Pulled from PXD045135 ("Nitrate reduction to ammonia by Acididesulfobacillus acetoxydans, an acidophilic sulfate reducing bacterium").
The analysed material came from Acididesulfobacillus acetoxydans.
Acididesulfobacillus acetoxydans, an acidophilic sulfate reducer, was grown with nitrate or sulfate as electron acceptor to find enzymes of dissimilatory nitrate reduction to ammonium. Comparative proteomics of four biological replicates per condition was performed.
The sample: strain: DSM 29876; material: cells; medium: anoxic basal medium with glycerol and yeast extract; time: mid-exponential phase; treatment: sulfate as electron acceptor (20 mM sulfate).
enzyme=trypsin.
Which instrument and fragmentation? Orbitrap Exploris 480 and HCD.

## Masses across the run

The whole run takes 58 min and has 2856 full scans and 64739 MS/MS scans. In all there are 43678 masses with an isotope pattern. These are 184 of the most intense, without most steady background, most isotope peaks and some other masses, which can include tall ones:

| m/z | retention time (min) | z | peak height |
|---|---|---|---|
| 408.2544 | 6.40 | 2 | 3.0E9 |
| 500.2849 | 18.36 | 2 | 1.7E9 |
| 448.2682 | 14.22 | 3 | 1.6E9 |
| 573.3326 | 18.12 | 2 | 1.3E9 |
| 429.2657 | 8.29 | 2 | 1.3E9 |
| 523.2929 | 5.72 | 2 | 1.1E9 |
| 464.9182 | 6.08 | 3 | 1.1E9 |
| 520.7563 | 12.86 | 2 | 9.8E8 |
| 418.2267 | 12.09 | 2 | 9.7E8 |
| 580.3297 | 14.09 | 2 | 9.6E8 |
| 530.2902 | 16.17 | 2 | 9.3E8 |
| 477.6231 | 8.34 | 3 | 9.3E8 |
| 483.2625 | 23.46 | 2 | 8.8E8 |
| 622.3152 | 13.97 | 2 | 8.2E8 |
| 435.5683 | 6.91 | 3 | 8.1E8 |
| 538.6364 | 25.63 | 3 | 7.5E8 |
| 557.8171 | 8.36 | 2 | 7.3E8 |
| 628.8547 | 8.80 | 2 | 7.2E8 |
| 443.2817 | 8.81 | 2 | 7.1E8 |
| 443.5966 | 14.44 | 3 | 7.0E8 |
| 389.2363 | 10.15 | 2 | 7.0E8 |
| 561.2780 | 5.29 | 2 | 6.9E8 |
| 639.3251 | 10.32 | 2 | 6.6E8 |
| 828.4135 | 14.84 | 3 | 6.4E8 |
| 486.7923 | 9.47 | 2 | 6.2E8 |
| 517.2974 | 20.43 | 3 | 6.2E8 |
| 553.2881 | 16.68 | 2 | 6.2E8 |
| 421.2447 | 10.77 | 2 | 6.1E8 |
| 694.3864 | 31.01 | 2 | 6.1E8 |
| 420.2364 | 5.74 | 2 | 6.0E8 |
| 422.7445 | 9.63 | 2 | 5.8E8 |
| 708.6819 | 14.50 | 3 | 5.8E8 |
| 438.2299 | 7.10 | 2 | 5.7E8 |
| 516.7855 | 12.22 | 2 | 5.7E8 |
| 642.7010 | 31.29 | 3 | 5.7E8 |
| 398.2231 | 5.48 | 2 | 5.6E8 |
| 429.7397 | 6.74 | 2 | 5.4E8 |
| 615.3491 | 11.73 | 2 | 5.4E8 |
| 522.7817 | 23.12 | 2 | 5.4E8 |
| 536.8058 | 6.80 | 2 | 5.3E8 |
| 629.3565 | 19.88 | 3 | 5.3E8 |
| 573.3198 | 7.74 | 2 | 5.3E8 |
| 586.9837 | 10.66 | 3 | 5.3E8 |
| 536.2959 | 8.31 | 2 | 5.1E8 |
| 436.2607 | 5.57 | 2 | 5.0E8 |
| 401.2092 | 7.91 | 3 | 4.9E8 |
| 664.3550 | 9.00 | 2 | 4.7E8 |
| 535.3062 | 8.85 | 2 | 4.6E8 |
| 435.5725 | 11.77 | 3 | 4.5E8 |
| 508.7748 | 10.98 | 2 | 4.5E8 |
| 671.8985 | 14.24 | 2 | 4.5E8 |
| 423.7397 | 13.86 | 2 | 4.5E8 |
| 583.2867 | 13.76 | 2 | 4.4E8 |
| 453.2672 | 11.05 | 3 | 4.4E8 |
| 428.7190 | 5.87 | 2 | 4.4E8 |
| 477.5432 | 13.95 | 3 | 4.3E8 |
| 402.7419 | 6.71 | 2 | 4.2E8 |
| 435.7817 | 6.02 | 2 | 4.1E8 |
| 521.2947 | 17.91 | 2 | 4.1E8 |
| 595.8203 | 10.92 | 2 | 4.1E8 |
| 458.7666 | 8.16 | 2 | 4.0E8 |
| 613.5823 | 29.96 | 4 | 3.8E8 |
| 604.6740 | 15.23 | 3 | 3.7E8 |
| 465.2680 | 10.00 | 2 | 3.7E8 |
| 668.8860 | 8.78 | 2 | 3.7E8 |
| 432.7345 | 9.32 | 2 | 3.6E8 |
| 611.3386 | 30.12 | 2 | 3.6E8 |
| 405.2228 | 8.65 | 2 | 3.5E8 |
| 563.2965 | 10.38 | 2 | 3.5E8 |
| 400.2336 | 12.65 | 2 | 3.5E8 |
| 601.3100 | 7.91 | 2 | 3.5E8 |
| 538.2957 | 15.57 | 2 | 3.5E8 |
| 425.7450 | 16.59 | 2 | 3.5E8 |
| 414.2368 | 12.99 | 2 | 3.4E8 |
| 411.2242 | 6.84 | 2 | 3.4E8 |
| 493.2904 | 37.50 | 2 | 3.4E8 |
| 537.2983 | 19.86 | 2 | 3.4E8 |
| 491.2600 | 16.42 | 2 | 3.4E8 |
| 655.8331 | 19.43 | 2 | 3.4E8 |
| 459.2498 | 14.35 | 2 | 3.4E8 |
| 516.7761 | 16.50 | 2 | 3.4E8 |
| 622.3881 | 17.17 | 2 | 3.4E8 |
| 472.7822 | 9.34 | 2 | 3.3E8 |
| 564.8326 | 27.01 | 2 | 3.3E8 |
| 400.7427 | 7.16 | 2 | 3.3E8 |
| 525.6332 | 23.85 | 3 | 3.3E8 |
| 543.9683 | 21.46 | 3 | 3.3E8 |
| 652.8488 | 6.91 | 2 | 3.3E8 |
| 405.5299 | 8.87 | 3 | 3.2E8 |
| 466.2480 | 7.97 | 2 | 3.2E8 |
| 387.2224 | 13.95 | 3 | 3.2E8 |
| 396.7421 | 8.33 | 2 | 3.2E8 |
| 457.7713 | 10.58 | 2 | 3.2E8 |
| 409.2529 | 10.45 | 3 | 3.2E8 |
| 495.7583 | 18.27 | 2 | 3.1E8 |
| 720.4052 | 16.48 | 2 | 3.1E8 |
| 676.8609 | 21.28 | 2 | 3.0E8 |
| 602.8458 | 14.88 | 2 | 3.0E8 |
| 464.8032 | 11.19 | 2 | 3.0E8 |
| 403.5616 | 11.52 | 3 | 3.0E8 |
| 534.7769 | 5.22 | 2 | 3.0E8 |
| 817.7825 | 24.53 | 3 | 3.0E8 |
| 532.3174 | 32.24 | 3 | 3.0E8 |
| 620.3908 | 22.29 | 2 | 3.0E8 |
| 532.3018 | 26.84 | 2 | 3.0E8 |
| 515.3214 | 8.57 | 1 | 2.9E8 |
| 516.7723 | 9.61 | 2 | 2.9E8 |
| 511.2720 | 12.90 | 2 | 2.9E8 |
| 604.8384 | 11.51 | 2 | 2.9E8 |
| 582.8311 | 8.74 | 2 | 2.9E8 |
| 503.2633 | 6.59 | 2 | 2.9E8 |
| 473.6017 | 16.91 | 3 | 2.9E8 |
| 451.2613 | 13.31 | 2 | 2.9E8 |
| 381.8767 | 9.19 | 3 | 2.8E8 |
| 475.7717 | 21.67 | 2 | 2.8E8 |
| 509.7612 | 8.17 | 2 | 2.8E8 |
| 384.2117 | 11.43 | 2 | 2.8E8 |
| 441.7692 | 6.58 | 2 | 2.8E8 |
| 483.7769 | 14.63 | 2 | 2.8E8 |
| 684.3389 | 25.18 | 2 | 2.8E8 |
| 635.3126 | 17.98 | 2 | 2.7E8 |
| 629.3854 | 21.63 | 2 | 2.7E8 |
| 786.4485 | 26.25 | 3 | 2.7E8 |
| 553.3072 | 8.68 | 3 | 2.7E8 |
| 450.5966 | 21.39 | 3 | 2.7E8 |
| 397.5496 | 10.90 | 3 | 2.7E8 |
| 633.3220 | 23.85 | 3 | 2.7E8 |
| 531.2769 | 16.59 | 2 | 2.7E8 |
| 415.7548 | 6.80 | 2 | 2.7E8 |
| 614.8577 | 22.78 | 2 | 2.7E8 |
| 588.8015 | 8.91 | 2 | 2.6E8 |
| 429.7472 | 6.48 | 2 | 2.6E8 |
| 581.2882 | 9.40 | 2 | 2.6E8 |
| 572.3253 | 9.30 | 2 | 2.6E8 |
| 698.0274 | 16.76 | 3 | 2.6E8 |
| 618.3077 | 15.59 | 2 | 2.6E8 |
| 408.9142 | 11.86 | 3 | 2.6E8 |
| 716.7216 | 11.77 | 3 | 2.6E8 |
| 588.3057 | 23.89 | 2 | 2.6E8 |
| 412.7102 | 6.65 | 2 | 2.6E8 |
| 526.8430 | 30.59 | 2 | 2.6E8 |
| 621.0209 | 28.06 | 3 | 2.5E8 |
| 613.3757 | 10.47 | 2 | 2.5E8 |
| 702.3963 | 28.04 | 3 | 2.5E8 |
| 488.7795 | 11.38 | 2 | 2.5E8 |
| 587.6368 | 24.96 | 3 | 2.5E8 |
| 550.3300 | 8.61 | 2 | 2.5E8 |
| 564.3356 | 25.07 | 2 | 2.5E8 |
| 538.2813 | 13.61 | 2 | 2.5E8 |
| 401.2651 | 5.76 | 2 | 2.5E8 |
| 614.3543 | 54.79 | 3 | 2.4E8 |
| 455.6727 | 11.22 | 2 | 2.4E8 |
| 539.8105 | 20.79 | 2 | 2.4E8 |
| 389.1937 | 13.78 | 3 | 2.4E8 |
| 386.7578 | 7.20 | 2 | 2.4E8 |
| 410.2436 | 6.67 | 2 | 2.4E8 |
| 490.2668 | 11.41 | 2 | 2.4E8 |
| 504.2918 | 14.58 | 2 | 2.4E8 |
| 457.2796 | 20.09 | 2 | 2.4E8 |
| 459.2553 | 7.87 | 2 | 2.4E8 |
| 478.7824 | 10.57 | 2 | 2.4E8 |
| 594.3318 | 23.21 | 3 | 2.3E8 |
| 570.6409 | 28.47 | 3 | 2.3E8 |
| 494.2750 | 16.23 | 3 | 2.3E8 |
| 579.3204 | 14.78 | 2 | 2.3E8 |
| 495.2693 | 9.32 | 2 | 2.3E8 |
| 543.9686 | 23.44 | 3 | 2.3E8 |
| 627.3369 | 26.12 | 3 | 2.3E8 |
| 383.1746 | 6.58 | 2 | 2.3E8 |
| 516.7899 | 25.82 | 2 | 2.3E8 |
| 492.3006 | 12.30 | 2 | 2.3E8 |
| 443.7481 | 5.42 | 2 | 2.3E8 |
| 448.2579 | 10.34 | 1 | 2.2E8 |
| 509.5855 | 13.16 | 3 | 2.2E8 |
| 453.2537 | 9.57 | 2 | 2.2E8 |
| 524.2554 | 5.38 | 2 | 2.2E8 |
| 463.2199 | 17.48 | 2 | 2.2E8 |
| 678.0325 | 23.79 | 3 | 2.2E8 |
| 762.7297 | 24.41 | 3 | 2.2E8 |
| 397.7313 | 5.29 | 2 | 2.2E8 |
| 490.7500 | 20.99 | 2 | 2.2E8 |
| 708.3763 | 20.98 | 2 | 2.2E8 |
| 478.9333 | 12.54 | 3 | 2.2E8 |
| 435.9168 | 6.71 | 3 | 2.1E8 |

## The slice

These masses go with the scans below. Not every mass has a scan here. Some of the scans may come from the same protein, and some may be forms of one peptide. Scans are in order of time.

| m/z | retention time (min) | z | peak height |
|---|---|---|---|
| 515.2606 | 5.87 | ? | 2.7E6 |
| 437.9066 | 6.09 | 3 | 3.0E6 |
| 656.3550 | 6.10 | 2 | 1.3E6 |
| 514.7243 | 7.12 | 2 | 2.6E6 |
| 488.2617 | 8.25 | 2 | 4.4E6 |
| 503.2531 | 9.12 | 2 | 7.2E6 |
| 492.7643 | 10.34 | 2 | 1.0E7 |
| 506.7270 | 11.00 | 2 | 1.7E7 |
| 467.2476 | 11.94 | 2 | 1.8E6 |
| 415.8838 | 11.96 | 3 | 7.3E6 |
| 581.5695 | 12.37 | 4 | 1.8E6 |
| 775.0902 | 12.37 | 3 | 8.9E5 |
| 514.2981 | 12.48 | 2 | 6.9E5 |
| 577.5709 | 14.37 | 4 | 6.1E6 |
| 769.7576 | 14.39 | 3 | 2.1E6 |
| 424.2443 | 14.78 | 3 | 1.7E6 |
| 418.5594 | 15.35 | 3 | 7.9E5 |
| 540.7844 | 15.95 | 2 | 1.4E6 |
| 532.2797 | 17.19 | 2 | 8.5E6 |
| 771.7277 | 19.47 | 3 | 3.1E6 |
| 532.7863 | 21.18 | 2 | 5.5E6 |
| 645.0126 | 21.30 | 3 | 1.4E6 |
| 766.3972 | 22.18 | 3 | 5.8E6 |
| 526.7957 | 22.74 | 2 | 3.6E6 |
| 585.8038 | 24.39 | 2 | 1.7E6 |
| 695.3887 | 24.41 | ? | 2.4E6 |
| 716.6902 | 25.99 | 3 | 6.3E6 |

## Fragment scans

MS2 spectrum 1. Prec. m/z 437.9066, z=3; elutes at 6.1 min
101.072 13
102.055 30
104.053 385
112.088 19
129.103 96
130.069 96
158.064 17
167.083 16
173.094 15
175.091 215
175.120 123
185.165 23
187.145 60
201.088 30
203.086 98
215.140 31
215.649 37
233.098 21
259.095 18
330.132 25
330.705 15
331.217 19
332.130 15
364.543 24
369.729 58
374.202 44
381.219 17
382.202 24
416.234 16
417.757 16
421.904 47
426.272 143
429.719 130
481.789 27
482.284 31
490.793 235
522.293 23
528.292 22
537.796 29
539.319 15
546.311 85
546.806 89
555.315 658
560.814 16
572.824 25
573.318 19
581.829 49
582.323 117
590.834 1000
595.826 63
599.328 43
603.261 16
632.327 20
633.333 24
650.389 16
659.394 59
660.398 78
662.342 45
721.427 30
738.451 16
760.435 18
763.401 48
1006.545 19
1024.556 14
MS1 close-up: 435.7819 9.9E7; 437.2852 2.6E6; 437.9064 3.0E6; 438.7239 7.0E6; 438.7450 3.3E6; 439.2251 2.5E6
Interpreted peaks: 175.120 y1+ | 539.319 y4+ | 738.451 y6+ | 369.729 y6++ | 426.272 y7++ | 490.793 y8++ | 555.315 y9++ | 590.834 y10++ | 203.086 b2+ | 332.130 b3+ | 522.293 y4-NH3+ | 650.389 y5-NH3+ | 721.427 y6-NH3+ | 417.757 y7-NH3++ | 481.789 y8-H2O++ | 482.284 y8-NH3++ | 546.311 y9-H2O++ | 546.806 y9-NH3++ | 581.829 y10-H2O++ | 582.323 y10-NH3++ | 175.091 a2+ | 173.094 AE-CO internal | 201.088 AE internal | 259.095 EE internal | 330.132 AEE internal | 102.055 imm(E) | 104.053 imm(M) | 112.088 imm(R-NH3)
Peptide call: MAEEIAKAHRR
Probability correct: 0.99

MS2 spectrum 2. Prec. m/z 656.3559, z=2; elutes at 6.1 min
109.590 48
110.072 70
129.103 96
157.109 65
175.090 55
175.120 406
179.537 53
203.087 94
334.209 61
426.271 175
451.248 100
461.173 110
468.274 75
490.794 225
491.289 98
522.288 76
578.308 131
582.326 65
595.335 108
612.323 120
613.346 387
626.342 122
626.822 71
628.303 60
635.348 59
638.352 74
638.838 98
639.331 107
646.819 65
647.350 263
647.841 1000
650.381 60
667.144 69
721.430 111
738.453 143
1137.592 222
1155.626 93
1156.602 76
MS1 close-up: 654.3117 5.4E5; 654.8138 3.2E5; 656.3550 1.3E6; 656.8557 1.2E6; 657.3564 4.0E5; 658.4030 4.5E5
Same neutral mass as scan 1, at another charge and at about the same time. The peaks in common include scan 1's b2+, y1+, y6+, y7++ and y8++.
Interpreted peaks: 175.120 y1+ | 334.209 y5++ | 738.453 y6+ | 426.271 y7++ | 490.794 y8++ | 203.087 b2+ | 461.173 b4+ | 1137.592 b10+ | 157.109 y1-H2O+ | 522.288 y4-NH3+ | 721.430 y6-NH3+ | 582.326 y10-NH3++ | 175.090 a2+ | 647.350 precursor-H2O++ | 647.841 precursor-NH3++ | 110.072 imm(H)
Peptide call: MAEEIAKAHRR
Probability correct: 0.99

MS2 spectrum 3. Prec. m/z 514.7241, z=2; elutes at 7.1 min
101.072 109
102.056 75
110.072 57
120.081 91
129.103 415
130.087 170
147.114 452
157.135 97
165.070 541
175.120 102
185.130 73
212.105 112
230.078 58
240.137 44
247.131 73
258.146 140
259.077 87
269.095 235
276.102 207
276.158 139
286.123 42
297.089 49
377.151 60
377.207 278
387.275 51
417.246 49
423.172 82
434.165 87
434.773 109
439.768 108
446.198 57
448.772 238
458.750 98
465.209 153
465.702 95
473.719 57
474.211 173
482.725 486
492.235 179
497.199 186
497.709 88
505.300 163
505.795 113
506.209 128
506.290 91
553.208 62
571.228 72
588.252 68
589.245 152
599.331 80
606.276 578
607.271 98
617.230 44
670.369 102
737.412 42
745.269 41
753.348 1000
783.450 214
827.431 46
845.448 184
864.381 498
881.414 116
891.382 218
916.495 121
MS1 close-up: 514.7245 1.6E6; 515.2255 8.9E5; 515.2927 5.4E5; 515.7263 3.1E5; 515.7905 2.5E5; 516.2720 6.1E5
Interpreted peaks: 147.114 y1+ | 276.158 y2+ | 377.207 y3+ | 492.235 y4+ | 606.276 y5+ | 753.348 y6+ | 881.414 y7+ | 276.102 b2+ | 423.172 b3+ | 129.103 y1-H2O+ | 130.087 y1-NH3+ | 258.146 y2-H2O+ | 589.245 y5-NH3+ | 864.381 y7-NH3+ | 212.105 b2-CH4SO+ | 259.077 b2-NH3+ | 482.725 precursor-CH4SO++ | 506.209 precursor-NH3++ | 230.078 ND internal | 377.151 FND internal | 101.072 imm(Q) | 102.056 imm(E) | 120.081 imm(F)
Peptide call: M[Oxidation]QFNDTEK
Probability correct: 0.99

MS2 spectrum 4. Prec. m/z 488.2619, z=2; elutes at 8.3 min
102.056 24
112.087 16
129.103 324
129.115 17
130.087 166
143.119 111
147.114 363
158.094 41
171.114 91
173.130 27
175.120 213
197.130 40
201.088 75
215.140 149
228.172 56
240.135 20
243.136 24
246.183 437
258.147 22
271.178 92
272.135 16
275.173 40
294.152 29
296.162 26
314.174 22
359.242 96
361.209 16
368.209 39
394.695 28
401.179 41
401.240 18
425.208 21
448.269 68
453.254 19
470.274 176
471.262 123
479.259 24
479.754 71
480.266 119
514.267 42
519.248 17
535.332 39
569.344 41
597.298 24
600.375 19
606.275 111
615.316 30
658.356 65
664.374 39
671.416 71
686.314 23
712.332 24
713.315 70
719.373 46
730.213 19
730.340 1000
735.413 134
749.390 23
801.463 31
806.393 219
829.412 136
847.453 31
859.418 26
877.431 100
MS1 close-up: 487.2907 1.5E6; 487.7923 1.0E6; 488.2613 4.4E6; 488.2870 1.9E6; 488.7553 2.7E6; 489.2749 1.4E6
Interpreted peaks: 147.114 y1+ | 246.183 y2+ | 361.209 y3+ | 272.135 b2+ | 401.179 b3+ | 514.267 b4+ | 615.316 b5+ | 730.340 b6+ | 829.412 b7+ | 129.103 y1-H2O+ | 130.087 y1-NH3+ | 228.172 y2-H2O+ | 597.298 b5-H2O+ | 712.332 b6-H2O+ | 713.315 b6-NH3+ | 129.115 a1+ | 479.259 precursor-H2O++ | 479.754 precursor-NH3++ | 197.130 LT-H2O internal | 215.140 LT internal | 243.136 EL internal | 102.056 imm(E) | 112.087 imm(R-NH3)
Peptide call: RDELTDVK
Probability correct: 0.99
Likely interfering peptide: VASLSEDGAK, 2+, precursor 488.75. Ions: 171.114 b2+ | 258.147 b3+ | 275.173 y3+ | 606.275 y6+ | 806.393 y8+ | 877.431 y9+

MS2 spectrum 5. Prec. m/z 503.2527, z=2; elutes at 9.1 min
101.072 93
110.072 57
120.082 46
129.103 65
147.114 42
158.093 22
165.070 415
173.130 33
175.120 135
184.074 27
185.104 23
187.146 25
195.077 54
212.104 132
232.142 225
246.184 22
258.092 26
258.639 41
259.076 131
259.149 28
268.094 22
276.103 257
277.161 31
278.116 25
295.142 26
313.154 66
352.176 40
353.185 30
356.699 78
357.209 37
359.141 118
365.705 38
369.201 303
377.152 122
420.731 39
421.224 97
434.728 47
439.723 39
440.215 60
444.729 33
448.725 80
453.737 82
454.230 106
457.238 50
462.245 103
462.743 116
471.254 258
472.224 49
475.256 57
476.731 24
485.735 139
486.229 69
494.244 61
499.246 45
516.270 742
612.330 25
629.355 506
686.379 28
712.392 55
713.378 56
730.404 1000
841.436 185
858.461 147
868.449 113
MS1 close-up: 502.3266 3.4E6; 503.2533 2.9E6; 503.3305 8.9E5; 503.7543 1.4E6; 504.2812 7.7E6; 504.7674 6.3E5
Interpreted peaks: 175.120 y1+ | 232.142 y2+ | 369.201 y3+ | 516.270 y4+ | 258.639 y4++ | 629.355 y5+ | 730.404 y6+ | 365.705 y6++ | 858.461 y7+ | 276.103 b2+ | 377.152 b3+ | 158.093 y1-NH3+ | 352.176 y3-NH3+ | 499.246 y4-NH3+ | 612.330 y5-NH3+ | 712.392 y6-H2O+ | 713.378 y6-NH3+ | 356.699 y6-H2O++ | 841.436 y7-NH3+ | 420.731 y7-H2O++ | 421.224 y7-NH3++ | 212.104 b2-CH4SO+ | 258.092 b2-H2O+ | 259.076 b2-NH3+ | 313.154 b3-CH4SO+ | 359.141 b3-H2O+ | 472.224 b4-H2O+ | 471.254 precursor-CH4SO++ | 494.244 precursor-H2O++ | 101.072 imm(Q) | 110.072 imm(H) | 120.082 imm(F)
Peptide call: M[Oxidation]QTIFHGR
Probability correct: 0.99

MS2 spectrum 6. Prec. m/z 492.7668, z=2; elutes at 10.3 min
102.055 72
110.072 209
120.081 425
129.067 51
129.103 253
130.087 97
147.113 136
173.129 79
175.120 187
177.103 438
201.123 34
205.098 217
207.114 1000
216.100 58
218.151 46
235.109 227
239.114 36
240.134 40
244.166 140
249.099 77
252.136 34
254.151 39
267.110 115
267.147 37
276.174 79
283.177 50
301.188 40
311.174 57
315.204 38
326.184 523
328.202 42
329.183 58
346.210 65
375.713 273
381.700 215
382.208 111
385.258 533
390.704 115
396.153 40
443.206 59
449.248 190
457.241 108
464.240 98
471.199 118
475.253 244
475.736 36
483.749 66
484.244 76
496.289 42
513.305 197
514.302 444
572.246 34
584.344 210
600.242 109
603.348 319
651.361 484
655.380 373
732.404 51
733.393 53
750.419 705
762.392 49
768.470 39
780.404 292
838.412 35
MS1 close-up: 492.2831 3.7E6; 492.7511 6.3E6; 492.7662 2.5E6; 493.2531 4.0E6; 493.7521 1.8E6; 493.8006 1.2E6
Interpreted peaks: 147.113 y1+ | 218.151 y2+ | 346.210 y3+ | 475.253 y4+ | 603.348 y5+ | 750.419 y6+ | 375.713 y6++ | 449.248 y7++ | 235.109 b2+ | 838.412 b7+ | 129.103 y1-H2O+ | 130.087 y1-NH3+ | 201.123 y2-NH3+ | 328.202 y3-H2O+ | 329.183 y3-NH3+ | 457.241 y4-H2O+ | 732.404 y6-H2O+ | 733.393 y6-NH3+ | 207.114 a2+ | 102.055 imm(E) | 120.081 imm(F)
Peptide call: SFFKEQAK
Probability correct: 0.99
Likely interfering peptide: GFEHEPLR, 2+, precursor 492.75. Ions: 175.120 y1+ | 205.098 b2+ | 385.258 y3+ | 471.199 b4+ | 514.302 y4+ | 600.242 b5+ | 651.361 y5+ | 780.404 y6+

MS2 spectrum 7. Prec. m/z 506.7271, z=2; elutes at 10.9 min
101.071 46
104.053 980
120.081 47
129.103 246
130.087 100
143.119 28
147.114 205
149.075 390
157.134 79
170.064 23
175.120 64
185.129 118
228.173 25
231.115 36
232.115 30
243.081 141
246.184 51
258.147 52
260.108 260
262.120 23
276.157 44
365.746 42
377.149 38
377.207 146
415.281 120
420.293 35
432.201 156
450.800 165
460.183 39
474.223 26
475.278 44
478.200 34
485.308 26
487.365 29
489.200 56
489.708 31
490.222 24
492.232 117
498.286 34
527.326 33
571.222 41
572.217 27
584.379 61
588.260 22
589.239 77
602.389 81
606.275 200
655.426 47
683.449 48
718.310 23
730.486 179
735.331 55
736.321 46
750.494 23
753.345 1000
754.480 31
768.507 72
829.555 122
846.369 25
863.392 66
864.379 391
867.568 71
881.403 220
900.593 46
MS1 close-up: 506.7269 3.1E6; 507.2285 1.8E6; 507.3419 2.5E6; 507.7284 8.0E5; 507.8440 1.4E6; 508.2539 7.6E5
Against scan 3, this peptide measures about 15.99 Da lighter. Shared peaks include that scan's y1+, y2+, y3+, y4+, y5+, y6+ and y7+. Shifted by that mass: scan 3's b2+ to 260.108.
Interpreted peaks: 147.114 y1+ | 276.157 y2+ | 377.207 y3+ | 492.232 y4+ | 606.275 y5+ | 753.345 y6+ | 881.403 y7+ | 260.108 b2+ | 129.103 y1-H2O+ | 130.087 y1-NH3+ | 258.147 y2-H2O+ | 474.223 y4-H2O+ | 588.260 y5-H2O+ | 735.331 y6-H2O+ | 736.321 y6-NH3+ | 863.392 y7-H2O+ | 864.379 y7-NH3+ | 432.201 y7-H2O++ | 243.081 b2-NH3+ | 232.115 a2+ | 262.120 FN internal | 377.149 FND internal | 101.071 imm(Q) | 104.053 imm(M) | 120.081 imm(F)
Peptide call: MQFNDTEK
Probability correct: 0.99

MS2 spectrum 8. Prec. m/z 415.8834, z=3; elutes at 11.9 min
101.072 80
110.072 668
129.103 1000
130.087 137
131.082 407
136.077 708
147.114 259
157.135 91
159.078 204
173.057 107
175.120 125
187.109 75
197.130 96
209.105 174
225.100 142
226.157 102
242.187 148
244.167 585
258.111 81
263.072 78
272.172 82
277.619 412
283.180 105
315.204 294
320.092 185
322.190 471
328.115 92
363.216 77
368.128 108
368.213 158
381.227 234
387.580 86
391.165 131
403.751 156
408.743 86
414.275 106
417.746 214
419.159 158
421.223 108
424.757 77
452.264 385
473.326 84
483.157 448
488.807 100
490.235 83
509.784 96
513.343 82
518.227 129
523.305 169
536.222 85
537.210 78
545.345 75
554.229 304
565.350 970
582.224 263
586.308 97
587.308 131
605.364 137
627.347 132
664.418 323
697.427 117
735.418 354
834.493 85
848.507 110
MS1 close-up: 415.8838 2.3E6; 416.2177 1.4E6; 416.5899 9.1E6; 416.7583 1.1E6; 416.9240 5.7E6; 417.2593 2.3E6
Interpreted peaks: 147.114 y1+ | 244.167 y2+ | 381.227 y3+ | 452.264 y4+ | 565.350 y5+ | 283.180 y5++ | 664.418 y6+ | 368.128 b3+ | 483.157 b4+ | 582.224 b5+ | 129.103 y1-H2O+ | 130.087 y1-NH3+ | 226.157 y2-H2O+ | 363.216 y3-H2O+ | 419.159 b4-CH4SO+ | 518.227 b5-CH4SO+ | 554.229 a5+ | 320.092 GM[Oxidation]D internal | 322.190 LAH internal | 110.072 imm(H) | 136.077 imm(Y)
Peptide call: YGM[Oxidation]DVVLAHPK
Probability correct: 0.99
Likely interfering peptide: SALKLPSHVPAK, 3+, precursor 416.59. Ions: 159.078 b2+ | 315.204 y3+ | 414.275 y4+ | 513.343 b5+ | 697.427 b7+ | 735.418 y7+ | 834.493 b8+ | 848.507 y8+

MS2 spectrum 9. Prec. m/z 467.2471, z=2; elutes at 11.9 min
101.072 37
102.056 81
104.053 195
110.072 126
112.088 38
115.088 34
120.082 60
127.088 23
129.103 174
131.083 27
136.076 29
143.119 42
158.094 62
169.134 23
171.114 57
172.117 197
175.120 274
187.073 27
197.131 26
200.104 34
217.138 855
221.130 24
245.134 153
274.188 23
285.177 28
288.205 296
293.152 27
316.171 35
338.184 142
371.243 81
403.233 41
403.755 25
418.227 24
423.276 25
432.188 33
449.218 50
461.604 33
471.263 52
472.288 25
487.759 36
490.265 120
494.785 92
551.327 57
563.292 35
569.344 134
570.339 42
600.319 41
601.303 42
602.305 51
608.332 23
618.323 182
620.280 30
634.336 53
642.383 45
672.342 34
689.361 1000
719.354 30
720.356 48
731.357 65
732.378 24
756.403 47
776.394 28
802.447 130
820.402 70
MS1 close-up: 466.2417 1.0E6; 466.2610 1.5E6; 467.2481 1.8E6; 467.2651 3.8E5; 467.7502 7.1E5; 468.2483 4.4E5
Interpreted peaks: 175.120 y1+ | 288.205 y2+ | 403.233 y3+ | 490.265 y4+ | 618.323 y5+ | 689.361 y6+ | 802.447 y7+ | 245.134 b2+ | 316.171 b3+ | 158.094 y1-NH3+ | 600.319 y5-H2O+ | 601.303 y5-NH3+ | 672.342 y6-NH3+ | 217.138 a2+ | 200.104 AQ internal | 101.072 imm(Q) | 104.053 imm(M) | 112.088 imm(R-NH3)
Peptide call: MIAQSDLR
Probability correct: 0.99

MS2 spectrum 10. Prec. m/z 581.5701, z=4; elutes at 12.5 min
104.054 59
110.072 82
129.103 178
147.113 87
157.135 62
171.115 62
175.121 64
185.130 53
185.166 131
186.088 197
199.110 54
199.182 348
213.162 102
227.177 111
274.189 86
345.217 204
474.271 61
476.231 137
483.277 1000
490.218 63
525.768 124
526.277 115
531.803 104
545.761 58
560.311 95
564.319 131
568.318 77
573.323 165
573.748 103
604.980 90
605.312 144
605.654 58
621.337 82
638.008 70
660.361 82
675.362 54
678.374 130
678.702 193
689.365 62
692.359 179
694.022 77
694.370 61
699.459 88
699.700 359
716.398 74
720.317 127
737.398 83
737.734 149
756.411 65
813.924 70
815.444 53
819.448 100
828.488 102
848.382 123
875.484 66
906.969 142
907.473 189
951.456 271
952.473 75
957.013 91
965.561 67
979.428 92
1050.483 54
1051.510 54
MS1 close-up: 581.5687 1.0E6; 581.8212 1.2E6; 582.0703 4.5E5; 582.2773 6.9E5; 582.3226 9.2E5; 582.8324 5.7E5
Interpreted peaks: 147.113 y1+ | 692.359 y13++ | 756.411 y14++ | 813.924 y15++ | 906.969 y17++ | 604.980 y17+++ | 638.008 y18+++ | 699.700 y20+++ | 737.398 y21+++ | 227.177 b2+ | 129.103 y1-H2O+ | 660.361 y13-CH4SO++ | 199.182 a2+ | 104.054 imm(M) | 605.312 y17+++ iso1 | 737.734 y21+++ iso1 | 907.473 y17++ iso1
Peptide call: LLGQVSVDKPSSDRPPKAPGM[Oxidation]K
Probability correct: 0.90

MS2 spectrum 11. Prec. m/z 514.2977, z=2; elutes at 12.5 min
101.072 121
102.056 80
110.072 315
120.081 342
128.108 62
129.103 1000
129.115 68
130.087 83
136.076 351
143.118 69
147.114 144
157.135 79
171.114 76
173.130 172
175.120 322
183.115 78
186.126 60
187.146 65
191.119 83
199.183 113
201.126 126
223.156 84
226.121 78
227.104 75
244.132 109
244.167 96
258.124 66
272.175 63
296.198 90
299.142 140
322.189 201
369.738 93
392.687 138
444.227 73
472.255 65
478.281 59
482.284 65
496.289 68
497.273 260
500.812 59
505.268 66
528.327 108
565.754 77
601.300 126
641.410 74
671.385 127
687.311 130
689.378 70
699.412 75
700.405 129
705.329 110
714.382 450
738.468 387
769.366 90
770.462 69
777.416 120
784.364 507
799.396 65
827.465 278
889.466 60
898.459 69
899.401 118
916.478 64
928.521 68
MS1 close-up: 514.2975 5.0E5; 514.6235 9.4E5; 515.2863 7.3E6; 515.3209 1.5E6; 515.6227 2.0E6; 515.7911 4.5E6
Interpreted peaks: 147.114 y1+ | 244.167 y2+ | 472.255 y4+ | 601.300 y5+ | 714.382 y6+ | 827.465 y7+ | 928.521 y8+ | 201.126 b2+ | 129.103 y1-H2O+ | 130.087 y1-NH3+ | 183.115 b2-H2O+ | 296.198 b3-H2O+ | 173.130 a2+ | 102.056 imm(E)
Peptide call: VTILENNPK
Probability correct: 0.99

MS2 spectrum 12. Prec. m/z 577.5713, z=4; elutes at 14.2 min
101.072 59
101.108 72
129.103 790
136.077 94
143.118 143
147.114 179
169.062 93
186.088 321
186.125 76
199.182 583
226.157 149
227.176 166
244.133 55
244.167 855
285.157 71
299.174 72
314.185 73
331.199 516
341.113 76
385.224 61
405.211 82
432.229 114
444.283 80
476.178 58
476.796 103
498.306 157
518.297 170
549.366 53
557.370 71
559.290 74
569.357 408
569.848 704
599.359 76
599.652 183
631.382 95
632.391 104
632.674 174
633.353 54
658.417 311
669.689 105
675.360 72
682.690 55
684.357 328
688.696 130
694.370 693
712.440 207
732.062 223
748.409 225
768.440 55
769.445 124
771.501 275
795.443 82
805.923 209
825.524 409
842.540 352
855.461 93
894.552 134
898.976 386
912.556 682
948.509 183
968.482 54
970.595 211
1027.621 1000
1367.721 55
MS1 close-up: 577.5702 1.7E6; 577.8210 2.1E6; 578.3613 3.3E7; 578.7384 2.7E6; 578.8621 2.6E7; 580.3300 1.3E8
Against scan 10, this peptide measures about 16.00 Da lighter. Shared peaks include that scan's b2+ and y1+. Moved by the same mass, divided by the ion's charge: scan 10's y13++ to 684.357, y14++ to 748.409, y15++ to 805.923, y17++ to 898.976, y17+++ to 599.652.
Interpreted peaks: 147.114 y1+ | 432.229 y4+ | 1367.721 y13+ | 684.357 y13++ | 748.409 y14++ | 805.923 y15++ | 855.461 y16++ | 898.976 y17++ | 599.652 y17+++ | 948.509 y18++ | 632.674 y18+++ | 675.360 y19+++ | 694.370 y20+++ | 732.062 y21+++ | 227.176 b2+ | 129.103 y1-H2O+ | 199.182 a2+ | 285.157 GQV internal | 299.174 LGQ internal | 101.072 imm(Q) | 101.108 imm(K)
Peptide call: LLGQVSVDKPSSDRPPKAPGMK
Probability correct: 0.99
Likely interfering peptide: KGQAITLISPK, 2+, precursor 578.36. Ions: 186.125 b2+ | 244.167 y2+ | 314.185 b3+ | 331.199 y3+ | 385.224 b4+ | 444.283 y4+ | 498.306 b5+ | 557.370 y5+ | 658.417 y6+ | 712.440 b7+ | 771.501 y7+ | 825.524 b8+ | 842.540 y8+ | 912.556 b9+ | 970.595 y9+ | 1027.621 y10+

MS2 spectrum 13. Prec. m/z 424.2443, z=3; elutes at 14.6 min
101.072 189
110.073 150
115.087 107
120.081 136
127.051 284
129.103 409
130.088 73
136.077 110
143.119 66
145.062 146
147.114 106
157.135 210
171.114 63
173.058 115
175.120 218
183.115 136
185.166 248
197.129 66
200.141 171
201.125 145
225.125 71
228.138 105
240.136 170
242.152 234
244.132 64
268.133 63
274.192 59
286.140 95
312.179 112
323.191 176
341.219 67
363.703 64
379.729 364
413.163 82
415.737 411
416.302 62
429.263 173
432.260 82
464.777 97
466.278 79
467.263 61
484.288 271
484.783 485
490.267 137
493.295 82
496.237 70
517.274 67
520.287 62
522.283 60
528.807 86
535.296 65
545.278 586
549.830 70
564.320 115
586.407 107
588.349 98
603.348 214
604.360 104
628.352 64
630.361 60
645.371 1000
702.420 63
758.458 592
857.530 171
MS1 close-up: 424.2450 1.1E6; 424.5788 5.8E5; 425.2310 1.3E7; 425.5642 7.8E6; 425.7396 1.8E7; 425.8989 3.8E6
Interpreted peaks: 147.114 y1+ | 432.260 y3+ | 588.349 y5+ | 645.371 y6+ | 323.191 y6++ | 758.458 y7+ | 379.729 y7++ | 857.530 y8+ | 429.263 y8++ | 493.295 y9++ | 549.830 y10++ | 173.058 b2+ | 286.140 b3+ | 129.103 y1-H2O+ | 130.088 y1-NH3+ | 628.352 y6-NH3+ | 484.288 y9-H2O++ | 484.783 y9-NH3++ | 268.133 b3-H2O+ | 496.237 b5-NH3+ | 145.062 a2+ | 143.119 IG-CO internal | 171.114 IG internal | 242.152 LQ internal | 341.219 LQV internal | 101.072 imm(Q)
Peptide call: GDLQVIGGVREK
Probability correct: 0.99
Likely interfering peptide: SGVLSEVR, 2+, precursor 423.74. Ions: 175.120 y1+ | 244.132 b3+ | 490.267 y4+ | 603.348 y5+ | 702.420 y6+

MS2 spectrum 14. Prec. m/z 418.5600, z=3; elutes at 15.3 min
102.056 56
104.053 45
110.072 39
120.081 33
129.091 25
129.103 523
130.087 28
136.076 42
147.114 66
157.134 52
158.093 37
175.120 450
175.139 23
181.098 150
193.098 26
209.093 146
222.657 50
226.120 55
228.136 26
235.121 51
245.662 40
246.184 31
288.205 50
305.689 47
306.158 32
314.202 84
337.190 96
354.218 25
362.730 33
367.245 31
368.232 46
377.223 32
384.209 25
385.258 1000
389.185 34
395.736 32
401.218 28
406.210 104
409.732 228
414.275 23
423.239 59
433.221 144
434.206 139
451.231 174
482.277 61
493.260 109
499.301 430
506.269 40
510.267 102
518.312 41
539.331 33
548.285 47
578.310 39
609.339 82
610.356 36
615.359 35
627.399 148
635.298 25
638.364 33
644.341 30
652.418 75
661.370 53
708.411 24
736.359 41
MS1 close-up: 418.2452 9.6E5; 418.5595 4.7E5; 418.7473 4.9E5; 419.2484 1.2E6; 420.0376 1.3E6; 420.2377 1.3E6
Interpreted peaks: 147.114 y1+ | 246.184 y2+ | 377.223 y3+ | 506.269 y4+ | 736.359 y6+ | 306.158 b3+ | 518.312 b5+ | 129.103 y1-H2O+ | 130.087 y1-NH3+ | 102.056 imm(E) | 104.053 imm(M) | 110.072 imm(H)
Peptide call: APHLVTEEMVK
Probability correct: 0.90

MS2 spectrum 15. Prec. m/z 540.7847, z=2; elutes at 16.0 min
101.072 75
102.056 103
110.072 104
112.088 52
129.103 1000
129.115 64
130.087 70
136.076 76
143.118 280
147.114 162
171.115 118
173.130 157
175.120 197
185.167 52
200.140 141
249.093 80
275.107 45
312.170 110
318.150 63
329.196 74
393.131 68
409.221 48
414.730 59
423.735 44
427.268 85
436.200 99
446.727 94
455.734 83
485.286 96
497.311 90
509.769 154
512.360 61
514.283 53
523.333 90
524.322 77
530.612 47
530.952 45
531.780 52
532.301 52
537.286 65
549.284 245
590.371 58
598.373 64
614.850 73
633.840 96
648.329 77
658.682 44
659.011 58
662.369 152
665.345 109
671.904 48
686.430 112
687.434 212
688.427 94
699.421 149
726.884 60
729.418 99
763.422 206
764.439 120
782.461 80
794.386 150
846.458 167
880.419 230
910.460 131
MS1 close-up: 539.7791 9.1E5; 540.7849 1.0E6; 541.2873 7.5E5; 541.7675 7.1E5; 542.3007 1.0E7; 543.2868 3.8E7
Interpreted peaks: 175.120 y1+ | 436.200 y4+ | 549.284 y5+ | 662.369 y6+ | 763.422 y7+ | 910.460 y8+ | 455.734 y8++ | 171.115 b2+ | 318.150 b3+ | 485.286 y5-CH4SO+ | 598.373 y6-CH4SO+ | 699.421 y7-CH4SO+ | 846.458 y8-CH4SO+ | 423.735 y8-CH4SO++ | 446.727 y8-H2O++ | 143.118 a2+ | 531.780 precursor-H2O++ | 112.088 imm(R-NH3) | 129.115 imm(R)
Peptide call: AVM[Oxidation]TLLM[Oxidation]GGR
Probability correct: 0.99
Likely interfering peptide: VKLTSEAVEQQYAR, 3+, precursor 541.29. Ions: 409.221 y3+ | 665.345 y5+ | 729.418 b7+ | 794.386 y6+

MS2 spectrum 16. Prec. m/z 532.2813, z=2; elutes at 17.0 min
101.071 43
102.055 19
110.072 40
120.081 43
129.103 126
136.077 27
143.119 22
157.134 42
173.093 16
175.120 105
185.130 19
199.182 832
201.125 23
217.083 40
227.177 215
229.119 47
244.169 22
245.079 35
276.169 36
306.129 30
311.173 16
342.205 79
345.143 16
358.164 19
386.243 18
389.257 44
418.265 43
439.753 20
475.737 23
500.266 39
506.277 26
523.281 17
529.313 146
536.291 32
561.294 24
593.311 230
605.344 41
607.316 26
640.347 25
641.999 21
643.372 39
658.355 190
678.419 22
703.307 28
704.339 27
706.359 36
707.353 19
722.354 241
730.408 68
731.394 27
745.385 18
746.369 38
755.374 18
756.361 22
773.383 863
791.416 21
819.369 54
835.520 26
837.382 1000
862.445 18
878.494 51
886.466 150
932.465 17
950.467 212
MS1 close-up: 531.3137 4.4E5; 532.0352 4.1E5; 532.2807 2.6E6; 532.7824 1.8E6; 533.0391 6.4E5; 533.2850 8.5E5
Interpreted peaks: 175.120 y1+ | 276.169 y2+ | 389.257 y3+ | 536.291 y4+ | 593.311 y5+ | 722.354 y6+ | 837.382 y7+ | 950.467 y8+ | 475.737 y8++ | 227.177 b2+ | 342.205 b3+ | 529.313 y5-CH4SO+ | 658.355 y6-CH4SO+ | 704.339 y6-H2O+ | 773.383 y7-CH4SO+ | 819.369 y7-H2O+ | 886.466 y8-CH4SO+ | 932.465 y8-H2O+ | 199.182 a2+ | 201.125 LD-CO internal | 217.083 DE-CO internal | 229.119 LD internal | 245.079 DE internal | 358.164 LDE internal | 102.055 imm(E)
Peptide call: LLDEGM[Oxidation]LTR
Probability correct: 0.99

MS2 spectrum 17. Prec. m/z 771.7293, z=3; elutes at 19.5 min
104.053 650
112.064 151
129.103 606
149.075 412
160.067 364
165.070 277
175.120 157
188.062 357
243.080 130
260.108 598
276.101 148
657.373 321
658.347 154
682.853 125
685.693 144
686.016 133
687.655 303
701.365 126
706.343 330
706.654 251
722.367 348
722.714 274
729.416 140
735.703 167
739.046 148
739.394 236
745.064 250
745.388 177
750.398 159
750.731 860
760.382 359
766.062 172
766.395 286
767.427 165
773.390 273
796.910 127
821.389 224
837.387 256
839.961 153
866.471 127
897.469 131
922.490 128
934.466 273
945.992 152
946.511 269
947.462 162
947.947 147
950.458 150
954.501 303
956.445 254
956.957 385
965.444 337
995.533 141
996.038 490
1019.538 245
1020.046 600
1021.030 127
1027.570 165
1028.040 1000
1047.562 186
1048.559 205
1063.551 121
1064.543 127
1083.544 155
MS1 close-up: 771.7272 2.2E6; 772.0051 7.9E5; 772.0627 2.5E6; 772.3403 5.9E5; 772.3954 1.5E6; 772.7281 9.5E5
Interpreted peaks: 175.120 y1+ | 706.343 y6+ | 821.389 y7+ | 934.466 y8+ | 1047.562 y9+ | 945.992 y16++ | 1019.538 y17++ | 1083.544 y18++ | 722.714 y18+++ | 276.101 b2+ | 766.062 precursor-NH3+++ | 104.053 imm(M) | 766.395 precursor-NH3+++ iso1 | 1048.559 y9+ iso1
Peptide call: M[Oxidation]QFNDTEKKKLLDEGMLTR
Probability correct: 0.85
Other candidates: something else [0.15]

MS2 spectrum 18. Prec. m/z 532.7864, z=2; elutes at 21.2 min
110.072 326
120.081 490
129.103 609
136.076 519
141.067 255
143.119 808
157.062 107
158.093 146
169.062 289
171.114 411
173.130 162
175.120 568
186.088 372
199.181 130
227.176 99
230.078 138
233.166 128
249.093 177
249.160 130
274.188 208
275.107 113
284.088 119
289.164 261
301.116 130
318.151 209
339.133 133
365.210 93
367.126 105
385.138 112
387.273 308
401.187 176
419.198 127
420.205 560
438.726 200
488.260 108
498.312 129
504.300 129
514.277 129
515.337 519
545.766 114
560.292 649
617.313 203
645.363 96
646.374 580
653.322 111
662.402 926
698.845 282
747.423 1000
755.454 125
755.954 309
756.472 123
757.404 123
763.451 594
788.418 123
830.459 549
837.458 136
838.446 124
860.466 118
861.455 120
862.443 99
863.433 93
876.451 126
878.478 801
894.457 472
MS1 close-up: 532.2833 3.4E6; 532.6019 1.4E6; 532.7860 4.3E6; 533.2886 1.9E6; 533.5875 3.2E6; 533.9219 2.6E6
Compared with scan 15, this peptide measures about 16.00 Da lighter. Recurring here: that scan's b2+, b3+ and y1+. Moved by the same mass: that scan's y4+ to 420.205, y6+ to 646.374, y7+ to 747.423, y8+ to 894.457.
Interpreted peaks: 175.120 y1+ | 289.164 y3+ | 420.205 y4+ | 646.374 y6+ | 747.423 y7+ | 894.457 y8+ | 171.114 b2+ | 318.151 b3+ | 419.198 b4+ | 645.363 b6+ | 158.093 y1-NH3+ | 365.210 y7-H2O++ | 830.459 y8-CH4SO+ | 876.451 y8-H2O+ | 438.726 y8-H2O++ | 488.260 y9-H2O++ | 401.187 b4-H2O+ | 514.277 b5-H2O+ | 143.119 a2+
Peptide call: AVM[Oxidation]TLLMGGR
Probability correct: 0.95
Likely interfering peptide: ANDTFQLVR, 2+, precursor 532.28. Ions: 186.088 b2+ | 274.188 y2+ | 301.116 b3+ | 387.273 y3+ | 515.337 y4+ | 662.402 y5+ | 763.451 y6+ | 878.478 y7+

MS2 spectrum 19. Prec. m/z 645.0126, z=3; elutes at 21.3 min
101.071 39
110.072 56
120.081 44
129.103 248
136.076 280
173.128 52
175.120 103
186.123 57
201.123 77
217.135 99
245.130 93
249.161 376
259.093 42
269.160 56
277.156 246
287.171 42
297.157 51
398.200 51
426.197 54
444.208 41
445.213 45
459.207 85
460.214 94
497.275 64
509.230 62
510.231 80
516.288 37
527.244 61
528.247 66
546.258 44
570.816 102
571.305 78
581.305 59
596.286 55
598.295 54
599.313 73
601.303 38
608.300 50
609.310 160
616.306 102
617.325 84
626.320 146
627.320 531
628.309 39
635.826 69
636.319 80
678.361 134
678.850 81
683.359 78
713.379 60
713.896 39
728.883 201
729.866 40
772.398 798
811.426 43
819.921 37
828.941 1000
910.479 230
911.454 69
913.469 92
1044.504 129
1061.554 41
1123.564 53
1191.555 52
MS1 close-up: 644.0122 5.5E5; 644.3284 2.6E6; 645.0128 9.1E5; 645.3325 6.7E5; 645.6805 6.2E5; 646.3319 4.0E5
Interpreted peaks: 175.120 y1+ | 570.816 y11++ | 678.361 y13++ | 728.883 y14++ | 772.398 y15++ | 828.941 y16++ | 910.479 y17++ | 277.156 b2+ | 249.161 a2+ | 173.128 IS-CO internal | 201.123 IS internal | 101.071 imm(Q) | 136.076 imm(Y)
Peptide call: IYISTSQPGREALAEAAR
Probability correct: 0.90

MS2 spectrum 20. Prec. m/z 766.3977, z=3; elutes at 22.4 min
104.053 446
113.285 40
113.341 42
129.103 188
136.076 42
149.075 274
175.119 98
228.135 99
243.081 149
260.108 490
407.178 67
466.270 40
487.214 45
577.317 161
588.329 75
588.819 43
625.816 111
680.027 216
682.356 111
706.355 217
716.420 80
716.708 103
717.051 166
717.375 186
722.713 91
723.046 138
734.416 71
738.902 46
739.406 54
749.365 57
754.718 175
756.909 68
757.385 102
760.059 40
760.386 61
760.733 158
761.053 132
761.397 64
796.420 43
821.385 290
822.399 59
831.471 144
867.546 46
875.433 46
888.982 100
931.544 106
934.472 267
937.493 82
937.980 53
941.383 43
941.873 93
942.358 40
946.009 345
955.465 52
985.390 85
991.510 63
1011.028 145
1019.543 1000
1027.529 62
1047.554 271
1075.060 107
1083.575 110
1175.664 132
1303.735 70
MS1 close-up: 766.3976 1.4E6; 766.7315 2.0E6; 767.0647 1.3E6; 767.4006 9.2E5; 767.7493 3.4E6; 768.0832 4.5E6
Relative to scan 17, the neutral mass is about 15.99 Da lighter. The peaks in common include scan 17's y1+, y6+, y7+, y8+, y9+, y16++, y17++ and y18+++. Shifted by that mass: scan 17's b2+ to 260.108.
Interpreted peaks: 175.119 y1+ | 577.317 y5+ | 706.355 y6+ | 821.385 y7+ | 934.472 y8+ | 1047.554 y9+ | 1175.664 y10+ | 588.329 y10++ | 1303.735 y11+ | 716.420 y12++ | 831.471 y14++ | 888.982 y15++ | 946.009 y16++ | 1019.543 y17++ | 680.027 y17+++ | 1083.575 y18++ | 722.713 y18+++ | 260.108 b2+ | 407.178 b3+ | 625.816 b10++ | 682.356 b11++ | 738.902 b12++ | 796.420 b13++ | 937.493 y16-NH3++ | 1011.028 y17-NH3++ | 1075.060 y18-NH3++ | 243.081 b2-NH3+ | 760.386 precursor-H2O+++ | 760.733 precursor-NH3+++ | 104.053 imm(M) | 723.046 y18+++ iso1 | 739.406 b12++ iso1
Peptide call: MQFNDTEKKKLLDEGMLTR
Probability correct: 0.99

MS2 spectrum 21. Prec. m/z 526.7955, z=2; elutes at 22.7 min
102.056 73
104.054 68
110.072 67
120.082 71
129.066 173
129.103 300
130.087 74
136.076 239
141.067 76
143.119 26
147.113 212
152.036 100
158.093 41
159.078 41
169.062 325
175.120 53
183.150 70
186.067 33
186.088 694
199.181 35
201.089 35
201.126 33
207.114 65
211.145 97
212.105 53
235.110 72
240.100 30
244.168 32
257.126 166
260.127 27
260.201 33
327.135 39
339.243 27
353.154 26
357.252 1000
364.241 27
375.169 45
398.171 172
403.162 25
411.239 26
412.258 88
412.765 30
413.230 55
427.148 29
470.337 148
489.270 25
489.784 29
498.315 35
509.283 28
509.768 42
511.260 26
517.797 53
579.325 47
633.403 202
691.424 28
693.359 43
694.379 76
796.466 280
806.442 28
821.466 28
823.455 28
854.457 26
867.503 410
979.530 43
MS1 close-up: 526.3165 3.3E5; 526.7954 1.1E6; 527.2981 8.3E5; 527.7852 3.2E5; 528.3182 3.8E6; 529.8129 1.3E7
Interpreted peaks: 147.113 y1+ | 260.201 y2+ | 357.252 y3+ | 470.337 y4+ | 633.403 y5+ | 796.466 y6+ | 867.503 y7+ | 186.088 b2+ | 257.126 b3+ | 129.103 y1-H2O+ | 130.087 y1-NH3+ | 339.243 y3-H2O+ | 169.062 b2-NH3+ | 240.100 b3-NH3+ | 403.162 b4-NH3+ | 158.093 a2+ | 183.150 IP-CO internal | 207.114 AY-CO internal | 211.145 IP internal | 235.110 AY internal | 327.135 YY internal | 398.171 AYY internal | 511.260 AYYI internal | 136.076 imm(Y)
Peptide call: GQAYYIPIK
Probability correct: 0.99

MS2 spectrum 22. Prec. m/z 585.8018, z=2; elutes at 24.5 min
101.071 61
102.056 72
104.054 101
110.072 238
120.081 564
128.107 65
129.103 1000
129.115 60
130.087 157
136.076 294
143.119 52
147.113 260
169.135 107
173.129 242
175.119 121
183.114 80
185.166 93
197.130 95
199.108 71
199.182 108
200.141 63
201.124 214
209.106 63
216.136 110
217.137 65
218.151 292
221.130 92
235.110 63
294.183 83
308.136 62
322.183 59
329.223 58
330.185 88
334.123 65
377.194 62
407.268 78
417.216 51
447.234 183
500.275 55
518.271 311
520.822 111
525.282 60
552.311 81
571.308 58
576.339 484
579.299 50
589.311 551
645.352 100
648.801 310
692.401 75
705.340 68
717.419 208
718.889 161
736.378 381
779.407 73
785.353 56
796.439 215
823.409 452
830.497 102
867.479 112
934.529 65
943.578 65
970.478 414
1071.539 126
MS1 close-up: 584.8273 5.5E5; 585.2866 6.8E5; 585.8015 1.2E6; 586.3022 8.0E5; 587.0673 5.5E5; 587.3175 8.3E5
Interpreted peaks: 175.119 y1+ | 447.234 y4+ | 518.271 y5+ | 589.311 y6+ | 736.378 y7+ | 823.409 y8+ | 970.478 y9+ | 1071.539 y10+ | 201.124 b2+ | 183.114 b2-H2O+ | 330.185 b3-H2O+ | 417.216 b4-H2O+ | 173.129 a2+ | 101.071 imm(Q) | 120.081 imm(F) | 129.115 imm(R)
Peptide call: VTFSFAAGSQR
Probability correct: 0.99

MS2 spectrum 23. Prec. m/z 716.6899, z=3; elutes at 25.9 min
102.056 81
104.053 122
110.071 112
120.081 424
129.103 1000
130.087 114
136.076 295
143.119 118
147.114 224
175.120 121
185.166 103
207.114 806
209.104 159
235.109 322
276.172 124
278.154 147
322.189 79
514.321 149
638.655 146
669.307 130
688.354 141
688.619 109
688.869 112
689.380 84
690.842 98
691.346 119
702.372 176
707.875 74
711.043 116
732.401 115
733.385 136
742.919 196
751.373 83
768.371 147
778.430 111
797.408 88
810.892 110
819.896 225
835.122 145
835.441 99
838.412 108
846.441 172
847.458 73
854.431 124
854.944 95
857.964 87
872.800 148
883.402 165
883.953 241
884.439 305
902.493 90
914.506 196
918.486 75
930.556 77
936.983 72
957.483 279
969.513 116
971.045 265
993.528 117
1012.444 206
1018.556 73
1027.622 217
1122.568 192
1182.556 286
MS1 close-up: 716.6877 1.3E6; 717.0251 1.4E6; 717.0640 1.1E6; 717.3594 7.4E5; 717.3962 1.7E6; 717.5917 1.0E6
Against scan 6, the neutral mass is about 1163.53 Da heavier. Shared peaks include that scan's b2+, b7+ and y1+. Moved by the same mass, divided by the ion's charge: that scan's y6++ to 957.483 (y16++ here).
Interpreted peaks: 147.114 y1+ | 278.154 y2+ | 669.307 y5+ | 768.371 y6+ | 883.402 y7+ | 1012.444 y8+ | 1182.556 y10+ | 691.346 y12++ | 819.896 y14++ | 883.953 y15++ | 957.483 y16++ | 638.655 y16+++ | 235.109 b2+ | 838.412 b7+ | 690.842 b12++ | 797.408 b14++ | 854.431 b15++ | 129.103 y1-H2O+ | 130.087 y1-NH3+ | 810.892 y14-H2O++ | 207.114 a2+ | 276.172 FK internal | 102.056 imm(E) | 104.053 imm(M) | 120.081 imm(F) | 136.076 imm(Y)
Peptide call: SFFKEQAKGLEDVNNYMK
Probability correct: 0.99

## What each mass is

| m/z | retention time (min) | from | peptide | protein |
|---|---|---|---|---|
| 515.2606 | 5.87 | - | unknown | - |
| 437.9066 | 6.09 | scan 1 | MAEEIAKAHRR | Threonylcarbamoyl-AMP synthase (A0A8S0WL05) |
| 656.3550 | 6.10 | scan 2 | MAEEIAKAHRR | Threonylcarbamoyl-AMP synthase (A0A8S0WL05) |
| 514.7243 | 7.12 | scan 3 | M[Oxidation]QFNDTEK | Uncharacterized protein (A0A8S0XXK7) |
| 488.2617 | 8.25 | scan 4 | RDELTDVK | Probable butyrate:acetyl-CoA coenzyme A-transferase (A0A8S0WH28) |
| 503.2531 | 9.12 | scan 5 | M[Oxidation]QTIFHGR | Aspartate carbamoyltransferase (A0A8S0Y0B3) |
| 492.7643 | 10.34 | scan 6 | SFFKEQAK | Uncharacterized protein (A0A8S0XXK7) |
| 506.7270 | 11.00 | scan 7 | MQFNDTEK | Uncharacterized protein (A0A8S0XXK7) |
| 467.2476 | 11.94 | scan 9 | MIAQSDLR | Probable butyrate:acetyl-CoA coenzyme A-transferase (A0A8S0WH28) |
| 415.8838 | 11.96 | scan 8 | YGM[Oxidation]DVVLAHPK | Aspartate carbamoyltransferase (A0A8S0Y0B3) |
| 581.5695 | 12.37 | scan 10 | LLGQVSVDKPSSDRPPKAPGM[Oxidation]K | Threonylcarbamoyl-AMP synthase (A0A8S0WL05) |
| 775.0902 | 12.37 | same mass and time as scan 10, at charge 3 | LLGQVSVDKPSSDRPPKAPGM[Oxidation]K | Threonylcarbamoyl-AMP synthase (A0A8S0WL05) |
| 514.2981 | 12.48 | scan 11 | VTILENNPK | Alanine dehydrogenase (A0A8S0W2B4) |
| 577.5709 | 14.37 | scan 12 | LLGQVSVDKPSSDRPPKAPGMK | Threonylcarbamoyl-AMP synthase (A0A8S0WL05) |
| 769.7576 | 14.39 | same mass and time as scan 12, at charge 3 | LLGQVSVDKPSSDRPPKAPGMK | Threonylcarbamoyl-AMP synthase (A0A8S0WL05) |
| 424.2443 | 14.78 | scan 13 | GDLQVIGGVREK | Threonylcarbamoyl-AMP synthase (A0A8S0WL05) |
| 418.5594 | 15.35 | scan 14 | APHLVTEEMVK | Alanine dehydrogenase (A0A8S0W2B4) |
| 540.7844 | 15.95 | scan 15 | AVM[Oxidation]TLLM[Oxidation]GGR | Aspartate carbamoyltransferase (A0A8S0Y0B3) |
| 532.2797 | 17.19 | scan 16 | LLDEGM[Oxidation]LTR | Uncharacterized protein (A0A8S0XXK7) |
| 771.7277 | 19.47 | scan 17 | M[Oxidation]QFNDTEKKKLLDEGMLTR | Uncharacterized protein (A0A8S0XXK7) |
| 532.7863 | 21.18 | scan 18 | AVM[Oxidation]TLLMGGR | Aspartate carbamoyltransferase (A0A8S0Y0B3) |
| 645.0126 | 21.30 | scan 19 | IYISTSQPGREALAEAAR | Threonylcarbamoyl-AMP synthase (A0A8S0WL05) |
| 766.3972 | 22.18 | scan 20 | MQFNDTEKKKLLDEGMLTR | Uncharacterized protein (A0A8S0XXK7) |
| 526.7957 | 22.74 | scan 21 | GQAYYIPIK | Probable butyrate:acetyl-CoA coenzyme A-transferase (A0A8S0WH28) |
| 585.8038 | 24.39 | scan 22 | VTFSFAAGSQR | Probable butyrate:acetyl-CoA coenzyme A-transferase (A0A8S0WH28) |
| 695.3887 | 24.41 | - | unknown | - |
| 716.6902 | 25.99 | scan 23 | SFFKEQAKGLEDVNNYMK | Uncharacterized protein (A0A8S0XXK7) |

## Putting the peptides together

- Scans 1, 2, 10, 12, 13 and 19: 4 peptides of Threonylcarbamoyl-AMP synthase (DEACI_0371, A0A8S0WL05). These scans cover residues 6-23, 209-230, 238-249 and 254-264 of its 353 residues.
- Scans 3, 6, 7, 16, 17, 20 and 23: 5 peptides of Uncharacterized protein (DEACI_2496, A0A8S0XXK7). These scans cover residues 1-19 and 45-62 of its 69 residues.
- Scans 4, 9, 21 and 22: 4 peptides of Probable butyrate:acetyl-CoA coenzyme A-transferase (DEACI_2849, A0A8S0WH28). These scans cover residues 46-53, 93-101, 228-235 and 269-279 of its 444 residues.
- Scans 5, 8, 15 and 18: 3 peptides of Aspartate carbamoyltransferase (DEACI_0289, A0A8S0Y0B3). These scans cover residues 1-8, 190-200 and 326-335 of its 335 residues.
- Scans 11 and 14: 2 peptides of Alanine dehydrogenase (DEACI_1162, A0A8S0W2B4). These scans cover residues 194-202 and 246-256 of its 367 residues.